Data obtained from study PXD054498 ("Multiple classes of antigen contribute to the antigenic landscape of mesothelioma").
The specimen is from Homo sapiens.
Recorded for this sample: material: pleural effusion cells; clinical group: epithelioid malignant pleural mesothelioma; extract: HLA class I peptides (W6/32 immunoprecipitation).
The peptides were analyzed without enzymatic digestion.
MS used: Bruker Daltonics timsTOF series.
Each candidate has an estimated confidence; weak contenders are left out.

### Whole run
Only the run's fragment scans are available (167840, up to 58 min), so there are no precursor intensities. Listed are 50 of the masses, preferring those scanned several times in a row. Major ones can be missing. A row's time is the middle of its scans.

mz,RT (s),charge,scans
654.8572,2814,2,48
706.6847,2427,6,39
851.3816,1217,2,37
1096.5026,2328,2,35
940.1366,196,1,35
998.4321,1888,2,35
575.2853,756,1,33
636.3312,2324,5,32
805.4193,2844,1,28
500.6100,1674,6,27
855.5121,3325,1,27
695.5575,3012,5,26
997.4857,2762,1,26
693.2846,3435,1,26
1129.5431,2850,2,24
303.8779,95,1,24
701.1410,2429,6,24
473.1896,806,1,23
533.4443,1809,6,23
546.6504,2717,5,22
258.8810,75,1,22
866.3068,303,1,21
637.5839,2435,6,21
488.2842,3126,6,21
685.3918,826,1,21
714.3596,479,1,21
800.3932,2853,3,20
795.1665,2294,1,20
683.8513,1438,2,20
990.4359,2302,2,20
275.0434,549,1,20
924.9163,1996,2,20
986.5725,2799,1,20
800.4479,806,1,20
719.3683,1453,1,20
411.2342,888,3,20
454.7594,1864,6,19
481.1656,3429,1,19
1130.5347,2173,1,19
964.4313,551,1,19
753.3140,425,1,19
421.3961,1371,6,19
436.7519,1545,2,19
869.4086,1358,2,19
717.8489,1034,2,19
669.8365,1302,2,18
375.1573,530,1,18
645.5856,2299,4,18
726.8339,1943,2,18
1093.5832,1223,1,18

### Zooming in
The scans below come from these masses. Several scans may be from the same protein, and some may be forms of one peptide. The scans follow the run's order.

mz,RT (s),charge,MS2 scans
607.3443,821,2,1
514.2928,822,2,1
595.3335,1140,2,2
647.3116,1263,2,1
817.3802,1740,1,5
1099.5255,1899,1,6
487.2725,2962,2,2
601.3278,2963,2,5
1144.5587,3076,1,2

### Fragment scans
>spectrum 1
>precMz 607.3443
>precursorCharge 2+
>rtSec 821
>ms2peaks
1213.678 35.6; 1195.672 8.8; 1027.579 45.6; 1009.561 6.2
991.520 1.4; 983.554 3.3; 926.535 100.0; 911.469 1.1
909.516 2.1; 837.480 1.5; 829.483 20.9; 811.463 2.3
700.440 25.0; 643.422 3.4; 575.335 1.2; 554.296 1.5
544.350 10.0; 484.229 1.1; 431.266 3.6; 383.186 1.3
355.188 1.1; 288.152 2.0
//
Potential peptides: {"SVTPEGVIKQR": 0.99}
Ion assignments: 431.266 [y(3)] | 544.350 [y(4)] | 643.422 [y(5)] | 700.440 [y(6)] | 829.483 [y(7)] | 926.535 [y(8)] | 1027.579 [y(9)] | 288.152 [b(3)] | 811.463 [y(7)-H2O] | 909.516 [y(8)-NH3] | 1009.561 [y(9)-H2O] | 1213.678 [precursor] | 383.186 [PEGV internal]

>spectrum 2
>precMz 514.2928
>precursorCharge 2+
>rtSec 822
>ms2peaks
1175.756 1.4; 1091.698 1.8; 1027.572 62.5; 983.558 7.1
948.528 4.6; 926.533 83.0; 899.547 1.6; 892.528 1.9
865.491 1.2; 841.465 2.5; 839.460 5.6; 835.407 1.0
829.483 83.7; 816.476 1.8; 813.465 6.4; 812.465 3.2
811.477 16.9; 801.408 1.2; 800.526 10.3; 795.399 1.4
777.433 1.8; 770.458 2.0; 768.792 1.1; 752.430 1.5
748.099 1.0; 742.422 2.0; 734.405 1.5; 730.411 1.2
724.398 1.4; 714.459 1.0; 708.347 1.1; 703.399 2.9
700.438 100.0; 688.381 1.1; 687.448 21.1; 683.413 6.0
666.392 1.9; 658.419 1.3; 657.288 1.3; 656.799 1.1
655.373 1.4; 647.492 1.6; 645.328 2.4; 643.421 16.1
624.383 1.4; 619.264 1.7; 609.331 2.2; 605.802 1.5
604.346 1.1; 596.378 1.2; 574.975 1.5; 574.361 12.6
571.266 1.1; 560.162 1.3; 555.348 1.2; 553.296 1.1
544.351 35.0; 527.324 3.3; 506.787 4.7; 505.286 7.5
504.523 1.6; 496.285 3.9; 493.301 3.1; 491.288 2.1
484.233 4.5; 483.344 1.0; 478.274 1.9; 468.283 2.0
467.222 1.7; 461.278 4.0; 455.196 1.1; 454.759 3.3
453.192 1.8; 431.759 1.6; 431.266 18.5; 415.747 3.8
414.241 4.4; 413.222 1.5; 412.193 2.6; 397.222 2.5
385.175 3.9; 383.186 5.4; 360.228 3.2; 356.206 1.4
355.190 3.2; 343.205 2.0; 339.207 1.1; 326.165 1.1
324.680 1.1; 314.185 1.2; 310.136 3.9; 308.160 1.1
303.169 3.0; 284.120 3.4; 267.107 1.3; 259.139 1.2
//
Compared with scan 1, this peptide measures about 186.10 Da lighter. The peaks in common include scan 1's y(3), y(4), y(5), y(6), y(7) and y(8).
Potential peptides: {"TPEGVIKQR": 0.99}
Ion assignments: 303.169 [y(2)] | 431.266 [y(3)] | 544.351 [y(4)] | 643.421 [y(5)] | 700.438 [y(6)] | 829.483 [y(7)] | 926.533 [y(8)] | 385.175 [b(4)] | 484.233 [b(5)] | 414.241 [y(3)-NH3] | 527.324 [y(4)-NH3] | 683.413 [y(6)-NH3] | 811.477 [y(7)-H2O] | 812.465 [y(7)-NH3] | 454.759 [y(8)-H2O^2+] | 310.136 [b(3)-H2O] | 505.286 [precursor-H2O^2+] | 1027.572 [precursor] | 284.120 [PEG internal] | 383.186 [PEGV internal]

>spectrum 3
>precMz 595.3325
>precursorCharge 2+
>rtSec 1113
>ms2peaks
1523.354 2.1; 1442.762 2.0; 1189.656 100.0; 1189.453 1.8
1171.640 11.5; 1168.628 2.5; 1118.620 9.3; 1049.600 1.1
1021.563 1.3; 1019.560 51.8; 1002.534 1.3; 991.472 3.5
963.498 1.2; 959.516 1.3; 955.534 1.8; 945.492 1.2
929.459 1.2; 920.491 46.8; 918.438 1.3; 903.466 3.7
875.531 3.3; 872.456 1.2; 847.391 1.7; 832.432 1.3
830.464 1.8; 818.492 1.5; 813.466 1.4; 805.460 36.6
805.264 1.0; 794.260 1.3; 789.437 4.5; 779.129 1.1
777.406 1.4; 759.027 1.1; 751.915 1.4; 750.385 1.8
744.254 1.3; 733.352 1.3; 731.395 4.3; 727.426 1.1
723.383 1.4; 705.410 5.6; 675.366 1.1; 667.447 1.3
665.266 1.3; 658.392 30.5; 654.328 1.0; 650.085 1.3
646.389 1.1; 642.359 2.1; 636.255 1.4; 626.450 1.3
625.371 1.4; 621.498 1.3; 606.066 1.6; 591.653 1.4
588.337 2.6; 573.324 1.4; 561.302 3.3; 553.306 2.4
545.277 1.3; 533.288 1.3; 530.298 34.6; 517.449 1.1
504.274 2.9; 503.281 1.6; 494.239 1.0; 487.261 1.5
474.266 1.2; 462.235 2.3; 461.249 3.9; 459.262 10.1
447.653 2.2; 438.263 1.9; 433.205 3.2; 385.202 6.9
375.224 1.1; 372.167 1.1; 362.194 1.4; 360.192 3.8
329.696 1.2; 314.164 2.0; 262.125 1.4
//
Potential peptides: {"AVVDFKAVQGR": 0.99}
Ion assignments: 360.192 [y(3)] | 459.262 [y(4)] | 530.298 [y(5)] | 658.392 [y(6)] | 329.696 [y(6)^2+] | 805.460 [y(7)] | 920.491 [y(8)] | 1019.560 [y(9)] | 1118.620 [y(10)] | 385.202 [b(4)] | 731.395 [b(7)] | 830.464 [b(8)] | 903.466 [y(8)-NH3] | 1002.534 [y(9)-NH3] | 642.359 [b(6)-H2O] | 1189.656 [precursor] | 314.164 [VVD internal] | 462.235 [DFKA internal]

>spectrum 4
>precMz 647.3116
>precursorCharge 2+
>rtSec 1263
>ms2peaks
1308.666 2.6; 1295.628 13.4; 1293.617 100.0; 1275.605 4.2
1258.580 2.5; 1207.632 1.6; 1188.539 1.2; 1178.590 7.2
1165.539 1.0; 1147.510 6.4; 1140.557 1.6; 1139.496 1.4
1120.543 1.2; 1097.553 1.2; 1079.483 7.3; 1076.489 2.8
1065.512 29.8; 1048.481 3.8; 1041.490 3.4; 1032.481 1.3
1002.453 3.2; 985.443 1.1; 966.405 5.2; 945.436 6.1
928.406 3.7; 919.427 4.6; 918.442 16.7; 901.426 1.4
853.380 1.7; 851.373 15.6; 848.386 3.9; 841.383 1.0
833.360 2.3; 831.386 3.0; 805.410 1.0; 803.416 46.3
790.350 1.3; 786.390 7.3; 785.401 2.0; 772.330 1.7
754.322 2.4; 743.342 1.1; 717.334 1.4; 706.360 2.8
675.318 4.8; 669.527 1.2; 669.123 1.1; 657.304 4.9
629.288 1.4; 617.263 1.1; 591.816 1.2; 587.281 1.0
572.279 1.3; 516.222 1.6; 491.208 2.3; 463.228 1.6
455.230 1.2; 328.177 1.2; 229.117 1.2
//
Potential peptides: {"DLFDPSRNMAK": 0.50, "DIFDPSRNMAK": 0.50}
The sequence fits with Ile and with Leu.
Ion assignments (best match): 463.228 [y(4)] | 706.360 [y(6)] | 803.416 [y(7)] | 918.442 [y(8)] | 1065.512 [y(9)] | 1178.590 [y(10)] | 229.117 [b(2)] | 491.208 [b(4)] | 831.386 [b(7)] | 945.436 [b(8)] | 1076.489 [b(9)] | 1147.510 [b(10)] | 785.401 [y(7)-H2O] | 786.390 [y(7)-NH3] | 901.426 [y(8)-NH3] | 1048.481 [y(9)-NH3] | 928.406 [b(8)-NH3] | 1293.617 [precursor] | 455.230 [PSRN internal] | 657.304 [PSRNMA internal]

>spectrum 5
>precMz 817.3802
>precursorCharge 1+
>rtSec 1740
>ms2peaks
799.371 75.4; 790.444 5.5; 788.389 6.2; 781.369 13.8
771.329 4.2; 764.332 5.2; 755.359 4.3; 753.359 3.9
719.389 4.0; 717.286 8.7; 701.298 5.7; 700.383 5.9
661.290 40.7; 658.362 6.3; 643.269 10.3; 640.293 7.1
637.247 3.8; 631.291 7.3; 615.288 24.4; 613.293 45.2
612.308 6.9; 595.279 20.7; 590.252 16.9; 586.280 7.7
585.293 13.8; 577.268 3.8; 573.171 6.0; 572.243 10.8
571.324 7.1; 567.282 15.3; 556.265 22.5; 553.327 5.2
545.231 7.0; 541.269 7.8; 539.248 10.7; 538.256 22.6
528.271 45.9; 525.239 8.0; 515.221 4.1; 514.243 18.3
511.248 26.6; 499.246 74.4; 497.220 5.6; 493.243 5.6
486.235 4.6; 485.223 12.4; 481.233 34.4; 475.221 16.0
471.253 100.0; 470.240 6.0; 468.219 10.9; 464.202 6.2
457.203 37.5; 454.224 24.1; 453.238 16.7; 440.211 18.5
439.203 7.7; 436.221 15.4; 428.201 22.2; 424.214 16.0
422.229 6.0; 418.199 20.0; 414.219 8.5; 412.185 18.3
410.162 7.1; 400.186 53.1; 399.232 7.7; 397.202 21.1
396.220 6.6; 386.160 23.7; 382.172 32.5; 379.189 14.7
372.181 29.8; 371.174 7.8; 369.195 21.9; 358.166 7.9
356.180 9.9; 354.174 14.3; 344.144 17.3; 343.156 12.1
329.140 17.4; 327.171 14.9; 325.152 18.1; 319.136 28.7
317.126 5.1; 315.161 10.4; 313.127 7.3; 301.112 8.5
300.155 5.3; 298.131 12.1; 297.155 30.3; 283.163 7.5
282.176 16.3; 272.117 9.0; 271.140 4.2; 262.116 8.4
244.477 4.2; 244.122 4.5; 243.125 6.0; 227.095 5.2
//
Potential peptides: {"GVADGVGGW": 0.99}
Ion assignments: 262.116 [y(2)] | 319.136 [y(3)] | 418.199 [y(4)] | 475.221 [y(5)] | 590.252 [y(6)] | 661.290 [y(7)] | 343.156 [b(4)] | 400.186 [b(5)] | 499.246 [b(6)] | 556.265 [b(7)] | 613.293 [b(8)] | 572.243 [y(6)-H2O] | 643.269 [y(7)-H2O] | 325.152 [b(4)-H2O] | 382.172 [b(5)-H2O] | 481.233 [b(6)-H2O] | 538.256 [b(7)-H2O] | 595.279 [b(8)-H2O] | 315.161 [a(4)] | 372.181 [a(5)] | 471.253 [a(6)] | 528.271 [a(7)] | 585.293 [a(8)] | 799.371 [precursor-H2O] | 271.140 [GVGG internal] | 272.117 [DGV internal] | 329.140 [DGVG internal]

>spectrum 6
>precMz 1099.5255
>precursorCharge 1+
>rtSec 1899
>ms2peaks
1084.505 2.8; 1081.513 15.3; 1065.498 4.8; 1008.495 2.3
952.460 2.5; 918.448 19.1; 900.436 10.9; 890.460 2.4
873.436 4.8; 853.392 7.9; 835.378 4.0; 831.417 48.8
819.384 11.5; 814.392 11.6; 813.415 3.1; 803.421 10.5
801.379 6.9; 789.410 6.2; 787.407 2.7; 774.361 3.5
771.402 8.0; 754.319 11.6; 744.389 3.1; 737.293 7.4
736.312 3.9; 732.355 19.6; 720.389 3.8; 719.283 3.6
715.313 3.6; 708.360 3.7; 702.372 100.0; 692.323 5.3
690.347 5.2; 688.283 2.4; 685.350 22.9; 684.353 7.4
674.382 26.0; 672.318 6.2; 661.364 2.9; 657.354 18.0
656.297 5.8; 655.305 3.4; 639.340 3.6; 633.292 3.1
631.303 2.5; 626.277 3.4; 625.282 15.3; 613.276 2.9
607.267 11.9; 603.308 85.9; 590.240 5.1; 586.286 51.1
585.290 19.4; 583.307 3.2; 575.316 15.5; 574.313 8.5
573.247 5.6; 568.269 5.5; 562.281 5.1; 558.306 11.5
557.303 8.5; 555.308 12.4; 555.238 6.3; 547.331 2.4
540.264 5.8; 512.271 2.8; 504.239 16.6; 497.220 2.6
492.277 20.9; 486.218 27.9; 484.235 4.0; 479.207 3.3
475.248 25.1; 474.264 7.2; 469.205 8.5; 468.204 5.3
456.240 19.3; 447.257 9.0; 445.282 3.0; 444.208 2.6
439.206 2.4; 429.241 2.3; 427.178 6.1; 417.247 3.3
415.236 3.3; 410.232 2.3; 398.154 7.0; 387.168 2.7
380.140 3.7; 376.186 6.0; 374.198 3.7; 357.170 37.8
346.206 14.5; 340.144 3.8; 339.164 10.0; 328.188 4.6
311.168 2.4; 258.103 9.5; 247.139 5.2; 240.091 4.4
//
Potential peptides: {"FVVEQVESY": 0.99}
Ion assignments: 398.154 [y(3)] | 497.220 [y(4)] | 625.282 [y(5)] | 754.319 [y(6)] | 853.392 [y(7)] | 952.460 [y(8)] | 247.139 [b(2)] | 346.206 [b(3)] | 475.248 [b(4)] | 603.308 [b(5)] | 702.372 [b(6)] | 831.417 [b(7)] | 918.448 [b(8)] | 380.140 [y(3)-H2O] | 479.207 [y(4)-H2O] | 607.267 [y(5)-H2O] | 736.312 [y(6)-H2O] | 737.293 [y(6)-NH3] | 835.378 [y(7)-H2O] | 585.290 [b(5)-H2O] | 586.286 [b(5)-NH3] | 684.353 [b(6)-H2O] | 685.350 [b(6)-NH3] | 813.415 [b(7)-H2O] | 814.392 [b(7)-NH3] | 900.436 [b(8)-H2O] | 447.257 [a(4)] | 575.316 [a(5)] | 674.382 [a(6)] | 803.421 [a(7)] | 890.460 [a(8)] | 1081.513 [precursor-H2O] | 240.091 [EQ-H2O internal] | 258.103 [EQ internal] | 328.188 [VVE internal] | 339.164 [VEQ-H2O internal] | 357.170 [VEQ internal] | 444.208 [QVES internal] | 456.240 [VVEQ internal] | 486.218 [EQVE internal] | 626.277 [y(5) isotope]

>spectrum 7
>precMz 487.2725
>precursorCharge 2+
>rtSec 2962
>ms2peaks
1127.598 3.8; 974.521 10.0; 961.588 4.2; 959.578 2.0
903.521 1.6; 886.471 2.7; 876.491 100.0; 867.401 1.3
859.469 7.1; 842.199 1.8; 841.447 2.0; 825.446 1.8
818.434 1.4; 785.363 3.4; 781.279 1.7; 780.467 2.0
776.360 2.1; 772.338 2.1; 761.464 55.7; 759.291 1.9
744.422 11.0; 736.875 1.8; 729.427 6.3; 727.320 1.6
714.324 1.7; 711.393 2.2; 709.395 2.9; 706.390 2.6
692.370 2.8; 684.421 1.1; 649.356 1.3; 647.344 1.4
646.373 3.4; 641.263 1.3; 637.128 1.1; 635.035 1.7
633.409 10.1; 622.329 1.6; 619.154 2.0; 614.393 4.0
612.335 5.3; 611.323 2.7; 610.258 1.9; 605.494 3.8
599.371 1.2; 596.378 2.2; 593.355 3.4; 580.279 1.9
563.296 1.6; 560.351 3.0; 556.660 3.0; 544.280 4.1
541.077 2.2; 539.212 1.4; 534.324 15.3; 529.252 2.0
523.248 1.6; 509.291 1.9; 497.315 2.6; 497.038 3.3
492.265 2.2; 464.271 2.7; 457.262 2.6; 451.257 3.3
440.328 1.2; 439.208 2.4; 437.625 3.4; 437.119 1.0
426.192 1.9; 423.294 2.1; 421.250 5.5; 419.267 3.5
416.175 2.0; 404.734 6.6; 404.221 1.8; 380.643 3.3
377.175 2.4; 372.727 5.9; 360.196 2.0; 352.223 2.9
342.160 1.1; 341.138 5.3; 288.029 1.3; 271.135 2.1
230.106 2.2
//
Potential peptides: {"PDQVLRVF": 0.50, "PDQVIRVF": 0.50}
The sequence fits with Ile and with Leu.
Ion assignments (best match): 421.250 [y(3)] | 534.324 [y(4)] | 633.409 [y(5)] | 761.464 [y(6)] | 876.491 [y(7)] | 341.138 [b(3)] | 709.395 [b(6)] | 404.734 [b(7)^2+] | 404.221 [y(3)-NH3] | 744.422 [y(6)-NH3] | 372.727 [y(6)-NH3^2+] | 859.469 [y(7)-NH3] | 692.370 [b(6)-NH3] | 497.315 [QVLR internal]

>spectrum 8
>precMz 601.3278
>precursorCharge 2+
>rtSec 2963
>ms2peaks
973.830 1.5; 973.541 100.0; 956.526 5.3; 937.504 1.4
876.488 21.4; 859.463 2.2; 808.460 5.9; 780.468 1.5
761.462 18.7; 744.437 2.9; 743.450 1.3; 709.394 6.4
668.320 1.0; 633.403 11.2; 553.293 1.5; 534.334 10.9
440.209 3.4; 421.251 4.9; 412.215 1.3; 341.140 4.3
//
Potential peptides: {"DLPDQVLRVF": 0.50, "DIPDQVIRVF": 0.50}
The sequence fits with Ile and with Leu.
Ion assignments (best match): 421.251 [y(3)] | 534.334 [y(4)] | 633.403 [y(5)] | 761.462 [y(6)] | 876.488 [y(7)] | 973.541 [y(8)] | 668.320 [b(6)] | 937.504 [b(8)] | 744.437 [y(6)-NH3] | 859.463 [y(7)-NH3] | 341.140 [PDQ internal] | 440.209 [PDQV internal] | 553.293 [PDQVL internal] | 709.394 [PDQVLR internal]

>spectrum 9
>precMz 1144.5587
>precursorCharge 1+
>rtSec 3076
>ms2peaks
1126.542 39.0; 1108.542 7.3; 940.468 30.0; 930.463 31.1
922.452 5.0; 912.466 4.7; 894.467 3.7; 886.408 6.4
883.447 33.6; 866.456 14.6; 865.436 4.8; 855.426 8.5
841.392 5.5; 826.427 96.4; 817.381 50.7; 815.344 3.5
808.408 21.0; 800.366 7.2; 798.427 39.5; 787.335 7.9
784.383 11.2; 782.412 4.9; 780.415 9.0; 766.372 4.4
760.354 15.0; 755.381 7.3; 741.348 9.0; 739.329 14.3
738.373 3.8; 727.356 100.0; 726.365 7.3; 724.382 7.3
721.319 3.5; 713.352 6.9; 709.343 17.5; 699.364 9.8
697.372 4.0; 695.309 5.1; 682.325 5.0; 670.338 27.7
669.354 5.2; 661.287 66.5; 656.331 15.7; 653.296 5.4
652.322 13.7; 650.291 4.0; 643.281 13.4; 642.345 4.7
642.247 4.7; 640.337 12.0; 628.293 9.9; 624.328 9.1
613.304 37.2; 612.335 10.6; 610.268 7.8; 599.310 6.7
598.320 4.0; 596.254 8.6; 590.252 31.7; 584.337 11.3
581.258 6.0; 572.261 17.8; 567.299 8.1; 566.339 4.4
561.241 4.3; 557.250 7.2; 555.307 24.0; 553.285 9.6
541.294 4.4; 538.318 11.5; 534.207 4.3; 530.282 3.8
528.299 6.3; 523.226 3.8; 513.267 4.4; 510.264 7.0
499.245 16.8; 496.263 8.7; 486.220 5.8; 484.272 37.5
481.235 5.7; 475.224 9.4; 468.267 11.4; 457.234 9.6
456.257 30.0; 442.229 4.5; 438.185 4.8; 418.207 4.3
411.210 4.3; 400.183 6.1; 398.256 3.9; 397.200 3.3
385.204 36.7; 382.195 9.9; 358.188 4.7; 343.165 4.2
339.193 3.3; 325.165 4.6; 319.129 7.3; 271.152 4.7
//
Relative to scan 5, the neutral mass is about 327.18 Da heavier. Recurring here: scan 5's y(4), y(5), y(6) and y(7). Moved by the same mass: that scan's b(4) to 670.338 (b(7) here), b(5) to 727.356 (b(8) here), b(6) to 826.427 (b(9) here), b(7) to 883.447 (b(10) here), b(8) to 940.468 (b(11) here).
Potential peptides: {"DVLGVADGVGGW": 0.99}
Ion assignments: 418.207 [y(4)] | 475.224 [y(5)] | 590.252 [y(6)] | 661.287 [y(7)] | 760.354 [y(8)] | 817.381 [y(9)] | 930.463 [y(10)] | 385.204 [b(4)] | 484.272 [b(5)] | 555.307 [b(6)] | 670.338 [b(7)] | 727.356 [b(8)] | 826.427 [b(9)] | 883.447 [b(10)] | 940.468 [b(11)] | 643.281 [y(7)-H2O] | 912.466 [y(10)-H2O] | 652.322 [b(7)-H2O] | 709.343 [b(8)-H2O] | 808.408 [b(9)-H2O] | 865.436 [b(10)-H2O] | 922.452 [b(11)-H2O] | 642.345 [a(7)] | 699.364 [a(8)] | 798.427 [a(9)] | 1126.542 [precursor-H2O]

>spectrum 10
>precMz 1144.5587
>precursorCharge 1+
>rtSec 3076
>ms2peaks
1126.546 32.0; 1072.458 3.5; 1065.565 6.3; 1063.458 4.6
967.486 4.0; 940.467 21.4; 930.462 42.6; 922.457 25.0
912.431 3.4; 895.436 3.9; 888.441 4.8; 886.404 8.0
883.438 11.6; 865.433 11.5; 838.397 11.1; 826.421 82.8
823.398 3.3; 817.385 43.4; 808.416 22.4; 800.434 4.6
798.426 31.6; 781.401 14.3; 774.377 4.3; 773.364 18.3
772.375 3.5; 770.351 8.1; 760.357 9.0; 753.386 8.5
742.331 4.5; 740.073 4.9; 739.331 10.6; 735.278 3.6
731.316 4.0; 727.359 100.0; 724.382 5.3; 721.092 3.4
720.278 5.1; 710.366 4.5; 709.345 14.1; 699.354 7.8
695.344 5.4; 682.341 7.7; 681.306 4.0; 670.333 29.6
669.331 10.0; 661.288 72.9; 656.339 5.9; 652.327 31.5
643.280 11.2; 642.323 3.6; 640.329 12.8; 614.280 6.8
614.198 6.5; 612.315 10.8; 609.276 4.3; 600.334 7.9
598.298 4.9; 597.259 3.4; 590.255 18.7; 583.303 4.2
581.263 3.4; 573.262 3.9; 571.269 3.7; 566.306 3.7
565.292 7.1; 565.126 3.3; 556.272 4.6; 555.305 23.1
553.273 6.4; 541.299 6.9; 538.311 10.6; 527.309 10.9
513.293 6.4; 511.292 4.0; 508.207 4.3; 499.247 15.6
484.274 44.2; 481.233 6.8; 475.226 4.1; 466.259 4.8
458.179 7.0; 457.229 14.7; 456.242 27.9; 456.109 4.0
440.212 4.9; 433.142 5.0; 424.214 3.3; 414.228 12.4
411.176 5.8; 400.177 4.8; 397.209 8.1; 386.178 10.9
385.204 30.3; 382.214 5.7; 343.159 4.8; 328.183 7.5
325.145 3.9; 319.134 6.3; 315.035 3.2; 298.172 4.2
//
The same precursor as scan 9 and at about the same time. Recurring here: scan 9's b(10), b(11), y(5), y(6), y(7), y(8), y(9) and y(10).
Potential peptides: {"DVLGVADGVGGW": 0.99}
Ion assignments: 319.134 [y(3)] | 475.226 [y(5)] | 590.255 [y(6)] | 661.288 [y(7)] | 760.357 [y(8)] | 817.385 [y(9)] | 930.462 [y(10)] | 328.183 [b(3)] | 385.204 [b(4)] | 484.274 [b(5)] | 555.305 [b(6)] | 670.333 [b(7)] | 727.359 [b(8)] | 826.421 [b(9)] | 883.438 [b(10)] | 940.467 [b(11)] | 643.280 [y(7)-H2O] | 652.327 [b(7)-H2O] | 709.345 [b(8)-H2O] | 808.416 [b(9)-H2O] | 865.433 [b(10)-H2O] | 922.457 [b(11)-H2O] | 527.309 [a(6)] | 699.354 [a(8)] | 798.426 [a(9)] | 1126.546 [precursor-H2O] | 343.159 [GVAD internal]

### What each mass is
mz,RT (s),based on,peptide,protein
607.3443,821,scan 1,SVTPEGVIKQR,RAPGEF2 (or a close relative)
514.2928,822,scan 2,TPEGVIKQR,RAPGEF2 (or a close relative)
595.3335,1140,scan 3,AVVDFKAVQGR,DNMT1
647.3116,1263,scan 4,DLFDPSRNMAK (I or L uncertain),RAPGEF2 (or a close relative)
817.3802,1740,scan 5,GVADGVGGW,PPTC7
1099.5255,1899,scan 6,FVVEQVESY,DNMT1
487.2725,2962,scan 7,PDQVLRVF (I or L uncertain),RAPGEF2 (or a close relative)
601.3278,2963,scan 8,DLPDQVLRVF (I or L uncertain),RAPGEF2 (or a close relative)
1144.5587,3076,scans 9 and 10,DVLGVADGVGGW,PPTC7

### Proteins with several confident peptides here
- Scans 1, 2, 4, 7 and 8: 5 peptides of Rap guanine nucleotide exchange factor 2 (RAPGEF2, Q9Y4G8). These scans cover residues 604-613, 656-666 and 842-852 of its 1499 residues. Each could also come from a close relative.
- Scans 3 and 6: 2 peptides of DNA (cytosine-5)-methyltransferase 1 (DNMT1, P26358). These scans cover residues 556-564 and 1049-1059 of its 1616 residues.
- Scans 5, 9 and 10: 2 peptides of Protein phosphatase PTC7 homolog (PPTC7, Q8NI37). These scans cover residues 72-83 of its 304 residues.